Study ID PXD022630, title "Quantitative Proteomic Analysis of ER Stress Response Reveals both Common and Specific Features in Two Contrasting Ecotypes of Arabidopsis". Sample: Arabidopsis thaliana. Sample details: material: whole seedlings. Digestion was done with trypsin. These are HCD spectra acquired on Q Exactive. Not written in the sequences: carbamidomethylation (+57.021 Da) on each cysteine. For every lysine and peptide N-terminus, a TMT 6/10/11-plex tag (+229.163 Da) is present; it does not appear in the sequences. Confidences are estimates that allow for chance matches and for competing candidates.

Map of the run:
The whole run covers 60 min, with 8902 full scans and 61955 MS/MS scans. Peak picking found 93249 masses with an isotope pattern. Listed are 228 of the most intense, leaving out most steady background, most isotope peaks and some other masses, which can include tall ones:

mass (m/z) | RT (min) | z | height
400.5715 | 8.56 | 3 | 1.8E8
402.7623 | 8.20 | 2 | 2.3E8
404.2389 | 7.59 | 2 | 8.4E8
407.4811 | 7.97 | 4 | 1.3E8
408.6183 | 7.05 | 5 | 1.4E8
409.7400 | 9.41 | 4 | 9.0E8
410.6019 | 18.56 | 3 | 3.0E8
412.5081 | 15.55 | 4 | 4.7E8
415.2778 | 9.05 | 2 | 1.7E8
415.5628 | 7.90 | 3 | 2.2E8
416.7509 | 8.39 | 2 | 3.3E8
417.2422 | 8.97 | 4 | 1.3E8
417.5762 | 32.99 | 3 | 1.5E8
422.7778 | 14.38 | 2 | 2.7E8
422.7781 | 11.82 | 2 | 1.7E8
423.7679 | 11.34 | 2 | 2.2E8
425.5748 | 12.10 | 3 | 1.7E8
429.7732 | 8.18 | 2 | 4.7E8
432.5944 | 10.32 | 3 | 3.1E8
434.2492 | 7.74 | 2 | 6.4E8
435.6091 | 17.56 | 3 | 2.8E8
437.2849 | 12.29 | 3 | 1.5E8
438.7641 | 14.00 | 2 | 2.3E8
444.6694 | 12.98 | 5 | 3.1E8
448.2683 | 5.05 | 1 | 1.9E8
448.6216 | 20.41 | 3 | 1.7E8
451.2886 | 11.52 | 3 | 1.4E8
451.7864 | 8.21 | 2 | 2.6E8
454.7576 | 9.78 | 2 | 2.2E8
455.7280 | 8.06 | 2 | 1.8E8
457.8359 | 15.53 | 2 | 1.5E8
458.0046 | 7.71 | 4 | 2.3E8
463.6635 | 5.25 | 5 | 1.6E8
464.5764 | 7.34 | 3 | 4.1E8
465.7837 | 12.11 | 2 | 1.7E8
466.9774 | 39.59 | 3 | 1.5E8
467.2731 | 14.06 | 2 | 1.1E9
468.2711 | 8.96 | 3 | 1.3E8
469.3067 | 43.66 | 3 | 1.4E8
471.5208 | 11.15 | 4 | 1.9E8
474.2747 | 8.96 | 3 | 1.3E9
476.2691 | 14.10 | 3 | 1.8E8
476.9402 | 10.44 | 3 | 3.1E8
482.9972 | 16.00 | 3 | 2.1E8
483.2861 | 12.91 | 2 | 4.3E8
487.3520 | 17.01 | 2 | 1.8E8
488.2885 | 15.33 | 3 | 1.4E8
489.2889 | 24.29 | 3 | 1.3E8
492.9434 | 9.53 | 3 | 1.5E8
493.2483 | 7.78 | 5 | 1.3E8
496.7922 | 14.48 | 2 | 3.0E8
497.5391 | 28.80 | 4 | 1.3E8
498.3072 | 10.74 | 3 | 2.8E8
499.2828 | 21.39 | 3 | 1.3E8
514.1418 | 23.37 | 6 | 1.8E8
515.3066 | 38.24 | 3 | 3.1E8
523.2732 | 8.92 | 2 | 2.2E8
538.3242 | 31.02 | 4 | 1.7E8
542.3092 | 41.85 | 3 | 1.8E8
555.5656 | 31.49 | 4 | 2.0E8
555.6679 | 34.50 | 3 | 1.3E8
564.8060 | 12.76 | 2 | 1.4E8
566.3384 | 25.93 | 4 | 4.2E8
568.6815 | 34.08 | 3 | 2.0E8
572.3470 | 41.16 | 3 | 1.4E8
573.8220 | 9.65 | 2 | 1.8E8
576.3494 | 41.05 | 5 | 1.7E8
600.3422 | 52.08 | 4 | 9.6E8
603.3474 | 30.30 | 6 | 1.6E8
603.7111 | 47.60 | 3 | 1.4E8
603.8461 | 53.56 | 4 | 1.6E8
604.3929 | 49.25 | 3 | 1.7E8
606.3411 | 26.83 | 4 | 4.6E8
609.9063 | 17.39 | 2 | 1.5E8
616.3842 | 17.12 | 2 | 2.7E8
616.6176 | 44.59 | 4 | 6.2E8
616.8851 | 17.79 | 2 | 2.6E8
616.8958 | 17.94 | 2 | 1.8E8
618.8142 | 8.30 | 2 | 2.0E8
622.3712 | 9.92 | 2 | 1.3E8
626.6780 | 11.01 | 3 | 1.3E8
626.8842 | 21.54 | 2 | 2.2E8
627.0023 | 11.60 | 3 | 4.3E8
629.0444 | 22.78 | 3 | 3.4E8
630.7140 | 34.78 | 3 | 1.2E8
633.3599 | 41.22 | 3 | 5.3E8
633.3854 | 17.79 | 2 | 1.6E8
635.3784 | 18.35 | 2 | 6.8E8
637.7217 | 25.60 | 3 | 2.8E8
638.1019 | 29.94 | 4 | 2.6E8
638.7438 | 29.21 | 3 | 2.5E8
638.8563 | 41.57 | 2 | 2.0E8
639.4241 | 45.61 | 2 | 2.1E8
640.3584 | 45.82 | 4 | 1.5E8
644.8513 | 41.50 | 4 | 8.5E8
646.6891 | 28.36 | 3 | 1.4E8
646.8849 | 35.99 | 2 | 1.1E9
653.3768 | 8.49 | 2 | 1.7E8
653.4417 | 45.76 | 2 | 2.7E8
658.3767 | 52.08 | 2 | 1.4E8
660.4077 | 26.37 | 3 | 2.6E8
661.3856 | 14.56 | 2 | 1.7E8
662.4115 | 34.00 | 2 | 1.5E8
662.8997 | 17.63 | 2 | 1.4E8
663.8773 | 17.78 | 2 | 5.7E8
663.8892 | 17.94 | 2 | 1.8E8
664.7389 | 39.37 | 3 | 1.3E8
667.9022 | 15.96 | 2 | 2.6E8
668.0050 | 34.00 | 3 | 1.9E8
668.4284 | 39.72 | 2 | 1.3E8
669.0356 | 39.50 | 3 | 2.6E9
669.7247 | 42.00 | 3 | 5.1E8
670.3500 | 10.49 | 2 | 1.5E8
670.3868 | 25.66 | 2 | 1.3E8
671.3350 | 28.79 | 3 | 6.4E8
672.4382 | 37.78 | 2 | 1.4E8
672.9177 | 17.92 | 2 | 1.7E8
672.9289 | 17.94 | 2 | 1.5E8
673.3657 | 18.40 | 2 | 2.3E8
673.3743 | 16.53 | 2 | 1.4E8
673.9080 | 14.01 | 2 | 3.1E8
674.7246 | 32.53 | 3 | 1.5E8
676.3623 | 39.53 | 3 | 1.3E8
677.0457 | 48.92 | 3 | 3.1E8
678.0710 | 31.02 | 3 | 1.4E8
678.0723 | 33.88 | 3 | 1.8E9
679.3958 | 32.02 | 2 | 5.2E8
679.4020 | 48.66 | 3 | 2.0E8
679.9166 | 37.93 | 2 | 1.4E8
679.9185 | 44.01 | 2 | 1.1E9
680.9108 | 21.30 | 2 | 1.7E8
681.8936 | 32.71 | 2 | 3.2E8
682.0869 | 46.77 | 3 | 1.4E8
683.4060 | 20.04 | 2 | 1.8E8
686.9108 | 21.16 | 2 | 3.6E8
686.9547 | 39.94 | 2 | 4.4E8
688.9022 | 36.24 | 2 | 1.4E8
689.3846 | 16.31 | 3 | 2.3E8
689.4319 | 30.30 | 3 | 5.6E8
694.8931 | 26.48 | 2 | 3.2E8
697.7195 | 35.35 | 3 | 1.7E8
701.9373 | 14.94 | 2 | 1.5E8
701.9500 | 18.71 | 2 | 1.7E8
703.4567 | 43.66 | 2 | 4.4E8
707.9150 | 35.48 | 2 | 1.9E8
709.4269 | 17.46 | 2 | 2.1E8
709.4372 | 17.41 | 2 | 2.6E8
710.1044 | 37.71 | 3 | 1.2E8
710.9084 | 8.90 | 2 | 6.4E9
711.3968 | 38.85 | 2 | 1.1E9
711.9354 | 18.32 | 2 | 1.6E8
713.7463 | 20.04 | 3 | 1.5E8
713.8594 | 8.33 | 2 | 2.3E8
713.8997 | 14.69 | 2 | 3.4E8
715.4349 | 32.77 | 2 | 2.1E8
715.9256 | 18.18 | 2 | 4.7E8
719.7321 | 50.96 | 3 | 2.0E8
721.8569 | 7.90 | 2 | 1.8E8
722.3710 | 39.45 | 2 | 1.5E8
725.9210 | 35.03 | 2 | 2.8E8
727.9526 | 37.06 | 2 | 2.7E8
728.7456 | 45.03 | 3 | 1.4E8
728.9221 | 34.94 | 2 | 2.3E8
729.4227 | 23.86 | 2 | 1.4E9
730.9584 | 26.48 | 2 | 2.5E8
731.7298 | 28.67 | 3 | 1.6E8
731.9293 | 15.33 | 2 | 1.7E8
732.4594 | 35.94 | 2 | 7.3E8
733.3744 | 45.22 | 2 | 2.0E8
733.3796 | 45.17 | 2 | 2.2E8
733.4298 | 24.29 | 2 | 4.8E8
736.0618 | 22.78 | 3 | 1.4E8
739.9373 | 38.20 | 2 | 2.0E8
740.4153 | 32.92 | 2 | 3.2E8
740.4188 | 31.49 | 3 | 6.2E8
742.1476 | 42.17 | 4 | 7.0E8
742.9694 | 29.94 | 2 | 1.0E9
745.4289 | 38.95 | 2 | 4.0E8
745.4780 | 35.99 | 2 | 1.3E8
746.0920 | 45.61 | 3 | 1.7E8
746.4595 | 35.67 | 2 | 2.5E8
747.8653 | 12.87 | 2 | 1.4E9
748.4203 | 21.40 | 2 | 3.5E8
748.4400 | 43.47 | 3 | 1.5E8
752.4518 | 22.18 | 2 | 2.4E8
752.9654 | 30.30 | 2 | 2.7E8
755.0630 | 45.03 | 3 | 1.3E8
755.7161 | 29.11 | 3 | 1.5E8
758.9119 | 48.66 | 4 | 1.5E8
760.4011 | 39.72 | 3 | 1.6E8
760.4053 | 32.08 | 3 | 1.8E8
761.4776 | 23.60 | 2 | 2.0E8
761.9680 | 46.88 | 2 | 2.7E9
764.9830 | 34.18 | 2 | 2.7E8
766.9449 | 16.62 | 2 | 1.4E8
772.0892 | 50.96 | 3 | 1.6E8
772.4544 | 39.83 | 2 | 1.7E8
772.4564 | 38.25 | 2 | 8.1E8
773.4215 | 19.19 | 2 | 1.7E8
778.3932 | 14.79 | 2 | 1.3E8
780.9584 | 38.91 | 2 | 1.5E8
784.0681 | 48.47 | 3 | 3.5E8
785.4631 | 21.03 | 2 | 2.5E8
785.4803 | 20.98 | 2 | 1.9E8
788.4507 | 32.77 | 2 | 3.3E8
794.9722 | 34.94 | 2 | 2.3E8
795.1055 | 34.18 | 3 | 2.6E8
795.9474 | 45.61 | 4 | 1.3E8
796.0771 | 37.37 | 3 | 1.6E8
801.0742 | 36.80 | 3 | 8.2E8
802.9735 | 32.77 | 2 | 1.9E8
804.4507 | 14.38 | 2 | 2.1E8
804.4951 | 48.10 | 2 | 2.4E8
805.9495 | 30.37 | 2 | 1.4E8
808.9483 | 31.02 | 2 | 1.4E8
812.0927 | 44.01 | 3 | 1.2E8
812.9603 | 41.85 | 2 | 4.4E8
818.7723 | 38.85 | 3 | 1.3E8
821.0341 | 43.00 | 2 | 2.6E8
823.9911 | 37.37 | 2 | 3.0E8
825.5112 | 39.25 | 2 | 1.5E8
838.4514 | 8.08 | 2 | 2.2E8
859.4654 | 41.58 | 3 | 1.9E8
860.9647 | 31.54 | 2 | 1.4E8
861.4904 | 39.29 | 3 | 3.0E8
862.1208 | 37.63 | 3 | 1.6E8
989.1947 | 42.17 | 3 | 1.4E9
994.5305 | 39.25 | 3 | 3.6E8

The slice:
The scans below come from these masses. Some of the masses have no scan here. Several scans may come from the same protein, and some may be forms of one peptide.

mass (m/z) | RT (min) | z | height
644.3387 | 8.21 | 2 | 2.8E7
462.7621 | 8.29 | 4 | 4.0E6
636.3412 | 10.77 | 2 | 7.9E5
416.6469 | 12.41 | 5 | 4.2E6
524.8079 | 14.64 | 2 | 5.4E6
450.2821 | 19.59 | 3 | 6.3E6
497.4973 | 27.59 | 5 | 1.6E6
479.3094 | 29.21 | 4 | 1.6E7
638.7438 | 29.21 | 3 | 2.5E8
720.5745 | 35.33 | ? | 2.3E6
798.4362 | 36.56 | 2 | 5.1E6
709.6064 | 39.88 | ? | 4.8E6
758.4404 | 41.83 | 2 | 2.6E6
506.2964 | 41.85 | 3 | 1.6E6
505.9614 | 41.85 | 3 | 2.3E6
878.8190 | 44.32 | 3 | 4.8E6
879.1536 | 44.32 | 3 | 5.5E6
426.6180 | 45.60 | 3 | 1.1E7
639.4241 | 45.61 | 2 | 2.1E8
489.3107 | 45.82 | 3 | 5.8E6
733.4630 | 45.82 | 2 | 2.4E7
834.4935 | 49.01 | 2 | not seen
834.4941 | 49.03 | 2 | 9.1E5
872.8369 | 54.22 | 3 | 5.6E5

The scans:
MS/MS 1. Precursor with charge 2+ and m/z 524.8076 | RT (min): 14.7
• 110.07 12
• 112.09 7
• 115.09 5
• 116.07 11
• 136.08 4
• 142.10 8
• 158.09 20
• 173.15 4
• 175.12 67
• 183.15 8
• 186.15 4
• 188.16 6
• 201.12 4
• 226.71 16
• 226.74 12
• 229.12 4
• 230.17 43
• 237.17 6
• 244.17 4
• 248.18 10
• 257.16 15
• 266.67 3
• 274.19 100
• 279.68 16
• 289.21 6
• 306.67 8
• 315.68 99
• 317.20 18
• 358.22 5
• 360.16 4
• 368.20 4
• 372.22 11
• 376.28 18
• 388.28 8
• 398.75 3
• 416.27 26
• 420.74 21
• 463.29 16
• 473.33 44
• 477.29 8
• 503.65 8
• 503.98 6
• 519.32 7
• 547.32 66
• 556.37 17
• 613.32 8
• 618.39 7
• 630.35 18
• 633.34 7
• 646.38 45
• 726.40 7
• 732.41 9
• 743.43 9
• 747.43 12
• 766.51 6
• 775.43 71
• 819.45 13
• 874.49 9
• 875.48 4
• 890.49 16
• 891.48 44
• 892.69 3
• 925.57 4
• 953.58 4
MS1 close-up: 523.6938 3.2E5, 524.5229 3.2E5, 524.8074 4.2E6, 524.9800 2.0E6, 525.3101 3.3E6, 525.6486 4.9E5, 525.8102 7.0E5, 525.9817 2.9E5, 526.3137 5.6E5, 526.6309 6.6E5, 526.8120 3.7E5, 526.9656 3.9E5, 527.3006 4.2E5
Marked peaks: y1 +R = 175.12; y2 +V = 274.19; y5 +MVE = 633.34; y6 +V = 732.41; b1 +S = 317.20; b2 +V = 416.27; b3 +M = 547.32; b4 +V = 646.38; b5 +E = 775.43; b6 +V = 874.49; y1-NH3 = 158.09; y2-NH3 = 257.16; a1 = 289.21; a2 = 388.28; a3 = 519.32; a4 = 618.39; a5 = 747.43; internal VE-CO = 201.12; internal VE = 229.12; internal MVE = 360.16; imm R-NH3 = 112.09; intact tag = 230.17; b6+i = 875.48
Best hit: SVMVEVR, 99%
Protein: Alpha-xylosidase 1 (XYL1, Q9S7Y7)

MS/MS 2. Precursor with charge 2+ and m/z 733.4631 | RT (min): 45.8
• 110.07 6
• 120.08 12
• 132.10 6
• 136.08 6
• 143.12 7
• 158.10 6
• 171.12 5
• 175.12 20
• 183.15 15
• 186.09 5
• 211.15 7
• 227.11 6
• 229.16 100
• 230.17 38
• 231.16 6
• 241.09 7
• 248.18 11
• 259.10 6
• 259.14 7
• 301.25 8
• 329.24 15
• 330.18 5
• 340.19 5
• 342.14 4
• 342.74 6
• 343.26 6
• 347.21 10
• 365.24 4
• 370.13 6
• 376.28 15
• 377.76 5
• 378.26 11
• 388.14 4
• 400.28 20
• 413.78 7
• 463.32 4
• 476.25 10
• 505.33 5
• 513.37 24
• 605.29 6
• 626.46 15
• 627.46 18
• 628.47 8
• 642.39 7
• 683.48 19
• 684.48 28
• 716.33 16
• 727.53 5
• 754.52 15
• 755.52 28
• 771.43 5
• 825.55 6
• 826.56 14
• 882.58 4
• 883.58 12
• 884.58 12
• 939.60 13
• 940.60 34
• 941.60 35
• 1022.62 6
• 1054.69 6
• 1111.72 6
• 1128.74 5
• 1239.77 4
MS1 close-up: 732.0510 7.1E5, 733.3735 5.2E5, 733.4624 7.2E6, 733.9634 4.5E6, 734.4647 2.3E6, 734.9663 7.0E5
Marked peaks: y1 +L = 132.10; y2 +P = 229.16; b1 +V = 329.24; b2 +A = 400.28; b3 +I = 513.37; b4 +L = 626.46; b5 +G = 683.48; b6 +A = 754.52; b7 +A = 825.55; b8 +G = 882.58; b9 +G = 939.60; y2-H2O = 211.15; y3-NH3 = 340.19; a1 = 301.25; internal AGG = 186.09
Best hit: VAILGAAGGIGQPL, 99%
Protein: Malate dehydrogenase 1, mitochondrial (At1g53240, Q9ZP06) (or a close relative)

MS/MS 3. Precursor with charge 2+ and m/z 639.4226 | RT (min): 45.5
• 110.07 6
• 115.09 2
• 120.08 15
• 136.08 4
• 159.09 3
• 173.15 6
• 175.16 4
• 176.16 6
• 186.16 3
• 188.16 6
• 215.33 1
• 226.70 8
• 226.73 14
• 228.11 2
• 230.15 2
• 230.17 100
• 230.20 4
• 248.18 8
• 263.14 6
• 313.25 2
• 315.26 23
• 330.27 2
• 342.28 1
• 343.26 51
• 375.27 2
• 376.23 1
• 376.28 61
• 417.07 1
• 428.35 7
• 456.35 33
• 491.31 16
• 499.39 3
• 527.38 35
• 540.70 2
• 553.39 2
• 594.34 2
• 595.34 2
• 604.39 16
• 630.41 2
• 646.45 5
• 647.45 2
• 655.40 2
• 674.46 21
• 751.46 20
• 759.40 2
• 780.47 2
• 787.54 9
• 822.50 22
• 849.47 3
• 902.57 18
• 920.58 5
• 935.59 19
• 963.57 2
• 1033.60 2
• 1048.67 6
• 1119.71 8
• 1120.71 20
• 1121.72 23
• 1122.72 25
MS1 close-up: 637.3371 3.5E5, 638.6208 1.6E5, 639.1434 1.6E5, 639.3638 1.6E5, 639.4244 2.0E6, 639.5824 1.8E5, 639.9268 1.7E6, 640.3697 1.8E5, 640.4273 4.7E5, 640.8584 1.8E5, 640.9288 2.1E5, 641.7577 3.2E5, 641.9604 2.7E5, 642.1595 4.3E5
Marked peaks: y1 +K = 376.28; y2 +D = 491.31; y3 +L = 604.39; y4 +F = 751.46; y5 +A = 822.50; y6 +L = 935.59; b1 +L = 343.26; b2 +L = 456.35; b3 +A = 527.38; b4 +F = 674.46; b5 +L = 787.54; b6 +D = 902.57; a1 = 315.26; a2 = 428.35; a3 = 499.39; a4 = 646.45; parent-H2O²⁺ = 630.41; imm F = 120.08; intact tag = 230.17; a4+i = 647.45
Best hit: LLAFLDK, 99%
Protein: Alpha-xylosidase 1 (XYL1, Q9S7Y7)

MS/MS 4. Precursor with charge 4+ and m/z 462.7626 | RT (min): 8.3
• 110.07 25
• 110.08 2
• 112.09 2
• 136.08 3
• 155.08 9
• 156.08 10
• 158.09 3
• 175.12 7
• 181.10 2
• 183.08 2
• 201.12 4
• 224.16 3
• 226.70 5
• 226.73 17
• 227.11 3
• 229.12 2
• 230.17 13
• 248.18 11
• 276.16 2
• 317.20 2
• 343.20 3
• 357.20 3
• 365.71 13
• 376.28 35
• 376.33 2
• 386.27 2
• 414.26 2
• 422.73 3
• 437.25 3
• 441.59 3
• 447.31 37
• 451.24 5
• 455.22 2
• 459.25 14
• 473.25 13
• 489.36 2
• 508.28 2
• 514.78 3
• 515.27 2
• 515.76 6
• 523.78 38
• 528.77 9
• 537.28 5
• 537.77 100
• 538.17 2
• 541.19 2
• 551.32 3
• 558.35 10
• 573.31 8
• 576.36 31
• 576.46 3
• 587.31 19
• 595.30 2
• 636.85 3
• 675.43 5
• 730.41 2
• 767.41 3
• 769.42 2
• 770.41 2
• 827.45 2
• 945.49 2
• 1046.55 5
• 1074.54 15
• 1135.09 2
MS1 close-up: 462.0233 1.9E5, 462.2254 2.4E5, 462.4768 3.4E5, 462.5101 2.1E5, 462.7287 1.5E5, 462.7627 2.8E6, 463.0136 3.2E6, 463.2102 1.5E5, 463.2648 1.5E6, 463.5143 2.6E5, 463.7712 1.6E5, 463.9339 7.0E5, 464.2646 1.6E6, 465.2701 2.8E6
Marked peaks: y1 +K = 376.28; y2 +A = 447.31; y2²⁺ = 224.16; y3 +E = 576.36; y4 +V = 675.43; b1 +R = 386.27; b4 +TQD = 730.41; b4²⁺ = 365.71; b6²⁺ +GG = 422.73; b7 +T = 945.49; b7²⁺ = 473.25; b8 +E = 1074.54; b8²⁺ = 537.77; b9²⁺ +V = 587.31; b10²⁺ +V = 636.85; y3-H2O = 558.35; b4-NH3²⁺ = 357.20; b5-H2O = 769.42; b5-NH3 = 770.41; b8-H2O²⁺ = 528.77; a8 = 1046.55; internal EV-CO = 201.12; internal EV = 229.12; imm R-NH3 = 112.09; intact tag = 230.17
Best hit: RTQDGGTEVVEAK, 90%
Protein: Malate dehydrogenase 1, mitochondrial (At1g53240, Q9ZP06) (or a close relative)

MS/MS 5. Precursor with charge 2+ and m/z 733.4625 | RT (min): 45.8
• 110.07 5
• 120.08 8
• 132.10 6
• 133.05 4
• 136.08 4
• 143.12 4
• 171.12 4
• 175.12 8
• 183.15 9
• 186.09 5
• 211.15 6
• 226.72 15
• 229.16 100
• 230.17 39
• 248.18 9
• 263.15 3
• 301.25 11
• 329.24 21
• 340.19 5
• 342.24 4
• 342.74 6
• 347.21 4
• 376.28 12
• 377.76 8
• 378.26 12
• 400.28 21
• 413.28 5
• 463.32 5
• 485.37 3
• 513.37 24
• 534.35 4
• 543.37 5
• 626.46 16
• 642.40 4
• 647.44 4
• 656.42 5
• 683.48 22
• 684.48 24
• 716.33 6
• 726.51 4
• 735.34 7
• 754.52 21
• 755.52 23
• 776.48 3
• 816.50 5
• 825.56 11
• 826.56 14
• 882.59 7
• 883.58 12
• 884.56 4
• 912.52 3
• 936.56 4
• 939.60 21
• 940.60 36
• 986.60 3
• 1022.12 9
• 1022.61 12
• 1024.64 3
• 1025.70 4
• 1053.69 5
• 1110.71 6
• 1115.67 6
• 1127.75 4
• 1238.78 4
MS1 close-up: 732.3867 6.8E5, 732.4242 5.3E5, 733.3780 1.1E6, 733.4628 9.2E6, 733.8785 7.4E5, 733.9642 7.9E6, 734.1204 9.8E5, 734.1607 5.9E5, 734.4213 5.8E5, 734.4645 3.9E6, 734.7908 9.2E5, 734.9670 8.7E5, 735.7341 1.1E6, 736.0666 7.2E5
The same precursor as scan 2 and at about the same time. Shared peaks include that scan's b3, b4, b5, b6, b7, b9, y1 and y2.
Marked peaks: y1 +L = 132.10; y2 +P = 229.16; b1 +V = 329.24; b2 +A = 400.28; b3 +I = 513.37; b4 +L = 626.46; b5 +G = 683.48; b6 +A = 754.52; b7 +A = 825.56; b9 +GG = 939.60; y2-H2O = 211.15; y3-NH3 = 340.19; a1 = 301.25; a3 = 485.37; a6 = 726.51; internal LG-CO = 143.12; internal LG = 171.12; internal GQ = 186.09; intact tag = 230.17
Best hit: VAILGAAGGIGQPL, 99%
Protein: Malate dehydrogenase 1, mitochondrial (At1g53240, Q9ZP06) (or a close relative)

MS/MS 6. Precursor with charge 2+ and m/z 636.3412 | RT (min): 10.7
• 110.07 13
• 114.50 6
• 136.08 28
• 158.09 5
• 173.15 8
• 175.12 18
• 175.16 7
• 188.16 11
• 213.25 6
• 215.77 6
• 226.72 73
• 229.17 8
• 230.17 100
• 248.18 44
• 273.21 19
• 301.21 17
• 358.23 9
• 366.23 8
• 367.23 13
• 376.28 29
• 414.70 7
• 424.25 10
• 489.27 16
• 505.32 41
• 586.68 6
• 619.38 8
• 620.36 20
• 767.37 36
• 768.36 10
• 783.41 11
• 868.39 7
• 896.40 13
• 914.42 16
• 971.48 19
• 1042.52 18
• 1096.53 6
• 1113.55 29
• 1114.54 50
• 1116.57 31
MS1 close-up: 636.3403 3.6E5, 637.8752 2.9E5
Marked peaks: y1 +K = 376.28; y2 +E = 505.32; y4 +YD = 783.41; y6 +GM = 971.48; b1 +A = 301.21; b2 +G = 358.23; b3 +M = 489.27; b5 +YD = 767.37; b6 +E = 896.40; a1 = 273.21; imm Y = 136.08; intact tag = 230.17; b5+i = 768.36
Best hit: AGMYDEK, 90%
Protein: Malate dehydrogenase 1, mitochondrial (At1g53240, Q9ZP06)

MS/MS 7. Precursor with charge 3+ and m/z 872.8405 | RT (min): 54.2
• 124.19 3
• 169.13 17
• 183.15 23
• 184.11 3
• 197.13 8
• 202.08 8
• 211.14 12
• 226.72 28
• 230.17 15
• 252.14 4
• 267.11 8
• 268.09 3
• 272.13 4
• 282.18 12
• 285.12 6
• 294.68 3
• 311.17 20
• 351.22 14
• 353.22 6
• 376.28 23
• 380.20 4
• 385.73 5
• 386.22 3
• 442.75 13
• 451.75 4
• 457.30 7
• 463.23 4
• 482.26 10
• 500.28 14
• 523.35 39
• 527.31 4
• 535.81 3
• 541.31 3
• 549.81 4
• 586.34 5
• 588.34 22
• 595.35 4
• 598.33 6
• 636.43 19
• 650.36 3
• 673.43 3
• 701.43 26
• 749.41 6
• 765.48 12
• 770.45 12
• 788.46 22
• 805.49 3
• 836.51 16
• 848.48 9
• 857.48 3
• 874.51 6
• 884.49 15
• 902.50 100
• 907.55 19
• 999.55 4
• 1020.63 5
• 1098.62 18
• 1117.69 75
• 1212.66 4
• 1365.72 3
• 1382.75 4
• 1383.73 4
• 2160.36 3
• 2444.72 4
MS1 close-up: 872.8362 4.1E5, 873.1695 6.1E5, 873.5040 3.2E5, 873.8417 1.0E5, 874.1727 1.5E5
Marked peaks: y1 +K = 376.28; y2 +F = 523.35; y3 +I = 636.43; y4 +E = 765.48; y5 +A = 836.51; y6 +A = 907.55; y7 +I = 1020.63; y8 +P = 1117.69; b2 +IN = 457.30; b3 +M = 588.34; b4 +I = 701.43; b5 +S = 788.46; b6 +N = 902.50; b7 +P = 999.55; b8 +V = 1098.62; b9 +N = 1212.66; b5-H2O = 770.45; b6-H2O = 884.49; b11-H2O = 1382.75; b11-NH3 = 1383.73; a4 = 673.43; a6 = 874.51; internal PV-CO = 169.13; internal PI-CO = 183.15; internal PV = 197.13; internal SN = 202.08; internal PI = 211.14; internal AAE = 272.13; internal PIA = 282.18; internal NPV = 311.17; internal PIAA = 353.22; internal PIAAE = 482.26; internal PIAAEI = 595.35; internal PVNSTV = 598.33; intact tag = 230.17
Best hit: INMISNPVNSTVPIAAEIFK, 99%
Protein: Malate dehydrogenase 1, mitochondrial (At1g53240, Q9ZP06)

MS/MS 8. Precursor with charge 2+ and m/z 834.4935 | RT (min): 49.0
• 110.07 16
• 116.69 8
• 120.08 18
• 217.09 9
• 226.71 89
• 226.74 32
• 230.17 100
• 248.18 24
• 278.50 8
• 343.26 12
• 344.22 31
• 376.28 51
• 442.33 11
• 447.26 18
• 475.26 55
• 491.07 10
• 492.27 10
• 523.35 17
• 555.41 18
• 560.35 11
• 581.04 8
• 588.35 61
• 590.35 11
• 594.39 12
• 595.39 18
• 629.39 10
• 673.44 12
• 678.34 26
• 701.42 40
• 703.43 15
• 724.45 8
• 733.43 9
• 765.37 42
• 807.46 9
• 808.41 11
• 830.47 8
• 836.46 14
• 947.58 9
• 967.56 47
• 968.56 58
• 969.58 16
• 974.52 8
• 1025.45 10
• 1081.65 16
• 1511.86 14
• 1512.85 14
Marked peaks: y1 +K = 376.28; y2 +F = 523.35; y3 +A = 594.39; y6 +PFE = 967.56; b1 +N = 344.22; b2 +M = 475.26; b3 +L = 588.35; b4 +L = 701.42; a2 = 447.26; a3 = 560.35; a4 = 673.44; imm F = 120.08; intact tag = 230.17
Best hit: NMLLPFEAFK, 95%
Protein: Malonyl-CoA:anthocyanidin 5-O-glucoside-6''-O-malonyltransferase (5MAT, Q9LJB4)

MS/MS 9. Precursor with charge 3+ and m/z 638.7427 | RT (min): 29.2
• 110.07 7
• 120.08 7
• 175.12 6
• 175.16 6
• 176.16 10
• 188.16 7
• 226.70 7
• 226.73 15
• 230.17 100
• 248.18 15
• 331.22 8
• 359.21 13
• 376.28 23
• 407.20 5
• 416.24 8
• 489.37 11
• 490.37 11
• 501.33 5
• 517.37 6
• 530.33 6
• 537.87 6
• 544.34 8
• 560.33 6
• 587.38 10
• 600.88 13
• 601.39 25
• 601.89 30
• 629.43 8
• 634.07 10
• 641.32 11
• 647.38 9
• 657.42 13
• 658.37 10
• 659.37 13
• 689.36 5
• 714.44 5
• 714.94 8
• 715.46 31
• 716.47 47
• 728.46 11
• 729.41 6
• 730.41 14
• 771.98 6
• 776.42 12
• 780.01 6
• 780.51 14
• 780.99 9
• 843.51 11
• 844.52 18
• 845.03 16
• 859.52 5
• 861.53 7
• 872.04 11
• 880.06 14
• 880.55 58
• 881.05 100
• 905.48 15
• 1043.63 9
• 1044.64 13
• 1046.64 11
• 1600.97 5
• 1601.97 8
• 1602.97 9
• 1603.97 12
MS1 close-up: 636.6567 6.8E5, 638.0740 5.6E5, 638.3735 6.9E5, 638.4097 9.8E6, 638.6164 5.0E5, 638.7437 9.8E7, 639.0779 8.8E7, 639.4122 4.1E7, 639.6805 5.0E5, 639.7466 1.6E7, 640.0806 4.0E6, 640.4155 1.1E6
Marked peaks: y1 +K = 376.28; y2 +L = 489.37; y4 +PE = 715.46; b1 +E = 359.21; b2 +G = 416.24; b4 +LE = 658.37; b5 +A = 729.41; y3-NH3 = 601.39; a1 = 331.22; a3 = 501.33; intact tag = 230.17
Best hit: EGLEALKPELK, 90%
Protein: Malate dehydrogenase 1, mitochondrial (At1g53240, Q9ZP06)

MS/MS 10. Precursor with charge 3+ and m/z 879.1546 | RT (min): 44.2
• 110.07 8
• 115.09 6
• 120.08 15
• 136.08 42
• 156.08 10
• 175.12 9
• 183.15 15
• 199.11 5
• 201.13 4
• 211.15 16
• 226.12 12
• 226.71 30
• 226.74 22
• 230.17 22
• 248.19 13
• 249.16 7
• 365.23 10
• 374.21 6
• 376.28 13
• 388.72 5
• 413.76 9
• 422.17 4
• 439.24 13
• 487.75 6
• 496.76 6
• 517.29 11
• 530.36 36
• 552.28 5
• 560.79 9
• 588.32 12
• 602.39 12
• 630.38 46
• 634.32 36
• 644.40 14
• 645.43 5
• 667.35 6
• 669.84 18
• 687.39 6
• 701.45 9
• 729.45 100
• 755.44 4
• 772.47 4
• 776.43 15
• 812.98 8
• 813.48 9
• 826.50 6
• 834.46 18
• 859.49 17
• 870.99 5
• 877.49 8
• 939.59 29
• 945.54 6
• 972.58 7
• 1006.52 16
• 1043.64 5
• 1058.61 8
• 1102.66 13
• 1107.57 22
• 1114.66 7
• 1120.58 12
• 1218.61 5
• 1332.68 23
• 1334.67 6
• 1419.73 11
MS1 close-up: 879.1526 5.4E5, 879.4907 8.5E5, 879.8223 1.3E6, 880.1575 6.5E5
Marked peaks: y1 +R = 175.12; y5 = 588.32; y6 +V = 687.39; y7 +F = 834.46; y9 +GD = 1006.52; y10 +T = 1107.57; y12 +PQ = 1332.68; b3 +TEG = 517.29; b4 +L = 630.38; b5 +V = 729.45; b6 +P = 826.50; b7 +I = 939.59; b8 +Y = 1102.66; a4 = 602.39; a5 = 701.45; internal PI-CO = 183.15; internal IS = 201.13; internal PI = 211.15; internal PQ = 226.12; internal PIY = 374.21; imm F = 120.08; imm Y = 136.08; intact tag = 230.17
Best hit: TEGLVPIYISPQTGDFVGENIR at M+1, 99%
Protein: Mannosyl-oligosaccharide 1,2-alpha-mannosidase MNS3 (MNS3, Q93Y37)

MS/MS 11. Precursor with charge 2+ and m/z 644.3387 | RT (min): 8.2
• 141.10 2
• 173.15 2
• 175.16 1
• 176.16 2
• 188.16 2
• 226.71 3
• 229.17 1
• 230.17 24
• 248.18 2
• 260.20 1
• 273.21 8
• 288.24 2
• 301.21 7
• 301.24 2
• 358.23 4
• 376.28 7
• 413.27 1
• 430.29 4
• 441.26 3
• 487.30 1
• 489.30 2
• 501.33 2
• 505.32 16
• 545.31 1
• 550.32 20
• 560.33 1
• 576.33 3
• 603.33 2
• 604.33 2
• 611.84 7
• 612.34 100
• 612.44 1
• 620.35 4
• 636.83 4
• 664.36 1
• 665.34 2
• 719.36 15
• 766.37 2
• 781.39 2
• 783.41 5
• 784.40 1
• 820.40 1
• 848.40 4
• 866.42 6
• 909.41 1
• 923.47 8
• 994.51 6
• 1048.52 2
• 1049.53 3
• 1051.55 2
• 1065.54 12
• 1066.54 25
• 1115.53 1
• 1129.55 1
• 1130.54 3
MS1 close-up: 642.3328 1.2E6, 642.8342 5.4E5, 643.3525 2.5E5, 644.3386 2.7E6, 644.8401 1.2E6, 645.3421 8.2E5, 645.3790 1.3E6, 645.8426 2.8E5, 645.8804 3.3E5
Against scan 6, the neutral mass is about 16.00 Da heavier. Recurring here: that scan's b1, b2, y1, y2 and y4.
Marked peaks: y1 +K = 376.28; y2 +E = 505.32; y3 +D = 620.35; y4 +Y = 783.41; b1 +A = 301.21; b2 +G = 358.23; y2-H2O = 487.30; y6-CH4SO = 923.47; b3-CH4SO = 441.26; b4-CH4SO = 604.33; b5-CH4SO = 719.36; b6-CH4SO = 848.40; a1 = 273.21; parent-CH4SO²⁺ = 612.34; intact tag = 230.17; y4+i = 784.40
Best hit: AGM[Oxidation]YDEK, 90%
Protein: Malate dehydrogenase 1, mitochondrial (At1g53240, Q9ZP06)

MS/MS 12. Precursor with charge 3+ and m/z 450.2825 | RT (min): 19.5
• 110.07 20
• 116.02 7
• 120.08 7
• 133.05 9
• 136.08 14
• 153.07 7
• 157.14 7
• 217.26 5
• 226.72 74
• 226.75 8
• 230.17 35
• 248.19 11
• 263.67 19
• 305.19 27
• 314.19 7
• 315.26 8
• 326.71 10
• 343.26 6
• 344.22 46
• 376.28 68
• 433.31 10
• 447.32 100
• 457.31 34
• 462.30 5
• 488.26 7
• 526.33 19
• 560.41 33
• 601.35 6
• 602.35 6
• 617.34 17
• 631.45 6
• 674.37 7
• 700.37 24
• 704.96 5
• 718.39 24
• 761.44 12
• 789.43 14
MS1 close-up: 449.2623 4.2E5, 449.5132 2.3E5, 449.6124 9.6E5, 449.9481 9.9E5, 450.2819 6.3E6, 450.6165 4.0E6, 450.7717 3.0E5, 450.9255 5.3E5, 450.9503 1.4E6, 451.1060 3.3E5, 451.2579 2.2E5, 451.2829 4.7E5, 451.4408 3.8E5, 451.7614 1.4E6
Marked peaks: y1 +K = 376.28; y2 +A = 447.32; y3 +I = 560.41; y4 +A = 631.45; b1 +N = 344.22; b2 +L = 457.31; b3 +C = 617.34; b4 +T = 718.39; b5 +A = 789.43; b4-H2O = 700.37; a5 = 761.44; imm C(cam) = 133.05; intact tag = 230.17
Best hit: NLCTAIAK, 99%
Protein: Malate dehydrogenase 1, mitochondrial (At1g53240, Q9ZP06)

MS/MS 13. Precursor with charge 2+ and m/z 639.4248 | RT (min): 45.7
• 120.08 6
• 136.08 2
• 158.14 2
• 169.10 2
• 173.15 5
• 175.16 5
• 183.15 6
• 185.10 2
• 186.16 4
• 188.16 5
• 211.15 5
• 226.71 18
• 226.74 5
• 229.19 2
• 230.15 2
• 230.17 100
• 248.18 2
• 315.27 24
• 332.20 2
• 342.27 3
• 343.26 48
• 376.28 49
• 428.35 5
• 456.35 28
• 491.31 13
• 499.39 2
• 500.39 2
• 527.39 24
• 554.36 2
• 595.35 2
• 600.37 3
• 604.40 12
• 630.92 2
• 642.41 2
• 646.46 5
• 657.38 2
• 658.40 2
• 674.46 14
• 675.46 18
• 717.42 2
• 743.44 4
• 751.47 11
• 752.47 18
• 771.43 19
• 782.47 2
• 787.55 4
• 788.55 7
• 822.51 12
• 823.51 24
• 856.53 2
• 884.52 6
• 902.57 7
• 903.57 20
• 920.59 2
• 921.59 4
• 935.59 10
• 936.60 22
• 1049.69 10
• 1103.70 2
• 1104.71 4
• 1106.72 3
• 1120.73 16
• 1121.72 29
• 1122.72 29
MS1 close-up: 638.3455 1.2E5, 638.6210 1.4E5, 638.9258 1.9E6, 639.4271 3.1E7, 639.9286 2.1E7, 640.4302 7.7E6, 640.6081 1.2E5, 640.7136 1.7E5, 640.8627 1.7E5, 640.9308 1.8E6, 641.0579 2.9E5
The same precursor as scan 3 and at about the same time. Recurring here: scan 3's b5, b6, y1, y2, y3, y4, y5 and y6.
Marked peaks: y1 +K = 376.28; y2 +D = 491.31; y3 +L = 604.40; y4 +F = 751.47; y5 +A = 822.51; y6 +L = 935.59; b1 +L = 343.26; b2 +L = 456.35; b3 +A = 527.39; b4 +F = 674.46; b5 +L = 787.55; b6 +D = 902.57; a1 = 315.27; a2 = 428.35; a3 = 499.39; a4 = 646.46; internal LAF = 332.20; imm F = 120.08; intact tag = 230.17
Best hit: LLAFLDK, 99%
Protein: Alpha-xylosidase 1 (XYL1, Q9S7Y7)

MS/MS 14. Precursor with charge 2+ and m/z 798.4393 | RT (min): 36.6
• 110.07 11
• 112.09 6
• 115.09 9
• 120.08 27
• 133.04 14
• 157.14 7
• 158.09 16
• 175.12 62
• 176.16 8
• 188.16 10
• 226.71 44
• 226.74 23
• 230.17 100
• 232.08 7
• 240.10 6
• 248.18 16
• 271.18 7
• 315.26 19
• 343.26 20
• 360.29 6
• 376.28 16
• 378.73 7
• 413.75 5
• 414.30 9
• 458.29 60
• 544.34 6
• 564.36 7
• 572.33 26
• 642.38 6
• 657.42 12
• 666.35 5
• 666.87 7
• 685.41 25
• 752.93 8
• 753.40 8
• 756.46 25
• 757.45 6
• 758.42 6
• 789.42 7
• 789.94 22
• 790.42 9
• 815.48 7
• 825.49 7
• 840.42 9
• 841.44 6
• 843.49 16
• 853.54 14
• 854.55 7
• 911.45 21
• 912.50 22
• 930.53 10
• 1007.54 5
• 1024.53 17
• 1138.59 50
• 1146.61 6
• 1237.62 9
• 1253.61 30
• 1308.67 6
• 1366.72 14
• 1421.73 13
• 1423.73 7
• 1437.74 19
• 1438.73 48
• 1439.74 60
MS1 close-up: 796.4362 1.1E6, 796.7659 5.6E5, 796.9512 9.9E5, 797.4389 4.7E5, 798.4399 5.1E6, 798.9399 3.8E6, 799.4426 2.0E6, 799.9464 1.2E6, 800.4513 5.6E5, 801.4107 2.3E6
Marked peaks: y1 +R = 175.12; y5 = 666.35; y6 +S = 753.40; y7 +S = 840.42; y8 +A = 911.45; y9 +L = 1024.53; y10 +N = 1138.59; y11 +D = 1253.61; b1 +L = 343.26; b2 +D = 458.29; b3 +N = 572.33; b4 +L = 685.41; b5 +A = 756.46; b6 +S = 843.49; b7 +S = 930.53; b9 +FC = 1237.62; b10 +A = 1308.67; b11 +L = 1421.73; y1-NH3 = 158.09; y2-NH3 = 271.18; b6-H2O = 825.49; b7-H2O = 912.50; a1 = 315.26; a3 = 544.34; a4 = 657.42; parent-H2O²⁺ = 789.42; parent-NH3²⁺ = 789.94; internal CA = 232.08; imm R-NH3 = 112.09; imm F = 120.08; imm C(cam) = 133.04; intact tag = 230.17; b5+i = 757.45
Best hit: LDNLASSFCALR, 99%
Protein: aspartyl aminopeptidase (AT9943_LOCUS18332, A0A7G2F5U0)

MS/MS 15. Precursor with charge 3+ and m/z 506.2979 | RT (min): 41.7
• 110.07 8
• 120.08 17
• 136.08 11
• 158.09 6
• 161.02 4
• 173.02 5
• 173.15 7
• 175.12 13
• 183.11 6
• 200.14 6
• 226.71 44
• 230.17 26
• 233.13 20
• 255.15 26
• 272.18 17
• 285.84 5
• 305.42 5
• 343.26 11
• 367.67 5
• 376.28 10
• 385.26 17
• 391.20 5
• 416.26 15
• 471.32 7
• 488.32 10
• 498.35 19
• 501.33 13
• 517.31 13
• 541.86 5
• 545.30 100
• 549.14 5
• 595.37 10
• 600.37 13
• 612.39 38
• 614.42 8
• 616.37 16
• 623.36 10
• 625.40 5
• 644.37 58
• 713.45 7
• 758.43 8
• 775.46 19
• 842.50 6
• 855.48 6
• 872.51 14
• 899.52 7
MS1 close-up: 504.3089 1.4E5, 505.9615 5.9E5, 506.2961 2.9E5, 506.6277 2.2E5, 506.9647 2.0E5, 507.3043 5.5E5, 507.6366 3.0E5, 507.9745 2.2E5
Marked peaks: y1 +R = 175.12; y2 +P = 272.18; y3 +L = 385.26; y4 +L = 498.35; y5 +N = 612.39; y6 +Y = 775.46; y7 +P = 872.51; b1 +W = 416.26; b2 +E = 545.30; b3 +V = 644.37; y1-NH3 = 158.09; y2-NH3 = 255.15; y5-NH3 = 595.37; y6-NH3 = 758.43; y7-NH3 = 855.48; a2 = 517.31; a3 = 616.37; internal YNL = 391.20; imm Y = 136.08; intact tag = 230.17
Best hit: WEVPYNLLPR at M+1, 99%
Protein: Alpha-xylosidase 1 (XYL1, Q9S7Y7)

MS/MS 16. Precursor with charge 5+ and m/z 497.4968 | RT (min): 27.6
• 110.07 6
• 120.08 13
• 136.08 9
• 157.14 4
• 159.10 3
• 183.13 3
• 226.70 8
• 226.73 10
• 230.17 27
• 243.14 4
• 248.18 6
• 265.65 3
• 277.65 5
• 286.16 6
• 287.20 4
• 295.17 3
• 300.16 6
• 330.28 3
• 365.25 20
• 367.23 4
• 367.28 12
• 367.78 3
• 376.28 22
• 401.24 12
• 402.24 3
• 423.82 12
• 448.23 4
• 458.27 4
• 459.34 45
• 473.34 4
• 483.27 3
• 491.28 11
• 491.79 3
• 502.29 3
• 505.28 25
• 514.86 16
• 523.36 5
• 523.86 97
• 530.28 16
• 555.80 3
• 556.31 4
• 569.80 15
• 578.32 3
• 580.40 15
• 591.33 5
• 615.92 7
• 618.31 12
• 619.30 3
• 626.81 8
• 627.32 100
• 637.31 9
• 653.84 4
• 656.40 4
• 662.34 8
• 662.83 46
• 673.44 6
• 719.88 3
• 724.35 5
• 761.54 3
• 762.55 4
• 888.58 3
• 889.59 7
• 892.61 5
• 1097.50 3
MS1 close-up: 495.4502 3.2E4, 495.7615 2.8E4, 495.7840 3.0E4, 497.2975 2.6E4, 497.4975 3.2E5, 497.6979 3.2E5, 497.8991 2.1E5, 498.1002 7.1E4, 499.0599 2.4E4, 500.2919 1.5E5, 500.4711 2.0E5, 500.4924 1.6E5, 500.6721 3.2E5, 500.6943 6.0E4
Marked peaks: y1 +K = 376.28; y2²⁺ +K = 367.28; y3²⁺ +I = 423.82; y4²⁺ +V = 473.34; y6²⁺ +VD = 580.40; b7²⁺ = 502.29; b10²⁺ +SM[Oxidation]S = 662.83; b6-NH3²⁺ = 458.27; b10-H2O²⁺ = 653.84; imm F = 120.08; intact tag = 230.17; y2²⁺+i = 367.78
Best hit: RFAAEQASM[Oxidation]SVDVIKK, 75%
Protein: Probable protein phosphatase 2C 46 (PP2C46, Q9SD12), if the peptide is right

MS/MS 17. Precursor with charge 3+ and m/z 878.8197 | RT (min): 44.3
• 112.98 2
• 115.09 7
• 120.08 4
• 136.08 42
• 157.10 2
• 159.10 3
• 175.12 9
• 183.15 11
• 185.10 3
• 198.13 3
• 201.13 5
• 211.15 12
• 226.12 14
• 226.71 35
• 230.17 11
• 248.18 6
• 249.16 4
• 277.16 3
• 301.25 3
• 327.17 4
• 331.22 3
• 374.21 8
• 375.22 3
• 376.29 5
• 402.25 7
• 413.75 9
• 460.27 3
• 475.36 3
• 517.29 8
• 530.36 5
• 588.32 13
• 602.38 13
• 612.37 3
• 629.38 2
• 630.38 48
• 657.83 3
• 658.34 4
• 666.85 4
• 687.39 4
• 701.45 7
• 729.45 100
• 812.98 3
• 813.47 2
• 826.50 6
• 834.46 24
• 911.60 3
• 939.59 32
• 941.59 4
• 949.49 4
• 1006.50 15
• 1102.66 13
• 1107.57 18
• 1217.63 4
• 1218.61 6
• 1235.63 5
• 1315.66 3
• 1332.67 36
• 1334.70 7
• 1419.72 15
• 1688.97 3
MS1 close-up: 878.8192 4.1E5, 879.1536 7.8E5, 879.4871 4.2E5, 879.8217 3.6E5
Marked peaks: y1 +R = 175.12; y3 +NI = 402.25; y5 +GE = 588.32; y6 +V = 687.39; y7 +F = 834.46; y8 +D = 949.49; y9 +G = 1006.50; y10 +T = 1107.57; y11 +Q = 1235.63; y12 +P = 1332.67; y12²⁺ = 666.85; y13 +S = 1419.72; b1 +T = 331.22; b2 +E = 460.27; b3 +G = 517.29; b4 +L = 630.38; b5 +V = 729.45; b6 +P = 826.50; b7 +I = 939.59; b8 +Y = 1102.66; y11-H2O = 1217.63; y11-NH3 = 1218.61; y12-NH3 = 1315.66; y12-H2O²⁺ = 657.83; y12-NH3²⁺ = 658.34; b4-H2O = 612.37; a4 = 602.38; a5 = 701.45; a7 = 911.60; internal VG = 157.10; internal PI-CO = 183.15; internal SP = 185.10; internal PQ-CO = 198.13; internal IS = 201.13; internal PI = 211.15; internal PQ = 226.12; internal IY-CO = 249.16; internal IY = 277.16; internal PQT = 327.17; internal PIY = 374.21; imm F = 120.08; imm Y = 136.08; intact tag = 230.17; internal PIY+i = 375.22
Best hit: TEGLVPIYISPQTGDFVGENIR, 99%
Protein: Mannosyl-oligosaccharide 1,2-alpha-mannosidase MNS3 (MNS3, Q93Y37)

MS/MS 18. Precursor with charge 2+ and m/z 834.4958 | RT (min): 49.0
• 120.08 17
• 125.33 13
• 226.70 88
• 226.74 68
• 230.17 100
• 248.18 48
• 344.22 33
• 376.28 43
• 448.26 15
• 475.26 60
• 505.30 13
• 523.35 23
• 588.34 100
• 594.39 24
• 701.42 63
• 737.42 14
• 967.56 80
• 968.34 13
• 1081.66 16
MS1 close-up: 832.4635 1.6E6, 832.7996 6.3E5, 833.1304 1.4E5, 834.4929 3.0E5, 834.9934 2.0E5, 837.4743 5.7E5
Same precursor as scan 8 and at about the same time. The peaks in common include that scan's b1, b2, b3, b4, y1, y2, y3 and y6.
Marked peaks: y1 +K = 376.28; y2 +F = 523.35; y3 +A = 594.39; y6 +PFE = 967.56; b1 +N = 344.22; b2 +M = 475.26; b3 +L = 588.34; b4 +L = 701.42; imm F = 120.08; intact tag = 230.17
Best hit: NMLLPFEAFK, 99%
Protein: Malonyl-CoA:anthocyanidin 5-O-glucoside-6''-O-malonyltransferase (5MAT, Q9LJB4)

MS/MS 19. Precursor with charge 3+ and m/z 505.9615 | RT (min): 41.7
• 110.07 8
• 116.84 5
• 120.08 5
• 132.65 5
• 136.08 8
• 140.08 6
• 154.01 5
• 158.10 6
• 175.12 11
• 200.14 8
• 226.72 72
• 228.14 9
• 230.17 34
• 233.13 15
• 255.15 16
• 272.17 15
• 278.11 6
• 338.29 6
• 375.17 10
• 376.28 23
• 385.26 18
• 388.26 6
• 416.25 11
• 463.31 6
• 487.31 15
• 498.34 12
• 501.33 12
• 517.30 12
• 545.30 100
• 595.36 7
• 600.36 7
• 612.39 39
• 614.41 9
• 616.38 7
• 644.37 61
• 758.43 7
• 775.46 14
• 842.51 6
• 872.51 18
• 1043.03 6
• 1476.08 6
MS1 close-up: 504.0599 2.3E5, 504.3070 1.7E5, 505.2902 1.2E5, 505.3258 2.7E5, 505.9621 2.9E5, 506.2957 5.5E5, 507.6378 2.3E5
Marked peaks: y1 +R = 175.12; y2 +P = 272.17; y3 +L = 385.26; y4 +L = 498.34; y5 +N = 612.39; y6 +Y = 775.46; y7 +P = 872.51; b1 +W = 416.25; b2 +E = 545.30; b3 +V = 644.37; y1-NH3 = 158.10; y2-NH3 = 255.15; y5-NH3 = 595.36; y6-NH3 = 758.43; a1 = 388.26; a2 = 517.30; a3 = 616.38; internal NL-CO = 200.14; internal NL = 228.14; internal YN = 278.11; internal PYN = 375.17; imm Y = 136.08; intact tag = 230.17
Best hit: WEVPYNLLPR, 99%
Protein: Alpha-xylosidase 1 (XYL1, Q9S7Y7)

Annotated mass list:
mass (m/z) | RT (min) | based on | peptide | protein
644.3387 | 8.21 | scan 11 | AGM[Oxidation]YDEK | At1g53240
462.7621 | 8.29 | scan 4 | RTQDGGTEVVEAK | At1g53240 (or a close relative)
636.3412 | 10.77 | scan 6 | AGMYDEK | At1g53240
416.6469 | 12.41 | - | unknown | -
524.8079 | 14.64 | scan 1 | SVMVEVR | XYL1
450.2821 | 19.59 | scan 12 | NLCTAIAK | At1g53240
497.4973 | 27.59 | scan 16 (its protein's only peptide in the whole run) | RFAAEQASM[Oxidation]SVDVIKK (uncertain) | PP2C46, if the peptide is right (rests on one peptide)
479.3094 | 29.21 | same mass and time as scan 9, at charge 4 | EGLEALKPELK | At1g53240
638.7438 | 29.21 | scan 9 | EGLEALKPELK | At1g53240
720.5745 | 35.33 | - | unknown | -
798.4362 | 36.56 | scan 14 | LDNLASSFCALR | aspartyl aminopeptidase (A0A7G2F5U0)
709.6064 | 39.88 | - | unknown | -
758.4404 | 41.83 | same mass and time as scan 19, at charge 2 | WEVPYNLLPR | XYL1
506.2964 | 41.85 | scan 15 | WEVPYNLLPR at M+1 | XYL1
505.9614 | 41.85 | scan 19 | WEVPYNLLPR | XYL1
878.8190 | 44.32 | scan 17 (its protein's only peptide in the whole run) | TEGLVPIYISPQTGDFVGENIR | MNS3 (rests on one peptide)
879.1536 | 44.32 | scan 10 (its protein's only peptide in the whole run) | TEGLVPIYISPQTGDFVGENIR at M+1 | MNS3 (rests on one peptide)
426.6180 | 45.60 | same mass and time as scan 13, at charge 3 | LLAFLDK | XYL1
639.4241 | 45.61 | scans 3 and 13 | LLAFLDK | XYL1
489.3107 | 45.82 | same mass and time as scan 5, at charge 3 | VAILGAAGGIGQPL | At1g53240 (or a close relative)
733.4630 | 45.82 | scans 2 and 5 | VAILGAAGGIGQPL | At1g53240 (or a close relative)
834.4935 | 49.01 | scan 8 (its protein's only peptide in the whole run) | NMLLPFEAFK | 5MAT (rests on one peptide)
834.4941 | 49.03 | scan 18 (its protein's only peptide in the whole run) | NMLLPFEAFK | 5MAT (rests on one peptide)
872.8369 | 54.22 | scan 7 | INMISNPVNSTVPIAAEIFK | At1g53240

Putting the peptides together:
- Scans 1, 3, 13, 15 and 19: 3 peptides of Alpha-xylosidase 1 (XYL1, Q9S7Y7). These scans cover residues 92-101, 350-356 and 890-896 of its 915 residues.
- Scans 2, 4, 5, 6, 7, 9, 11 and 12: 6 peptides of Malate dehydrogenase 1, mitochondrial (At1g53240, Q9ZP06). These scans cover residues 32-45, 128-135, 142-161, 163-169, 234-246 and 319-329 of its 341 residues. 2 of the peptides could also come from a close relative.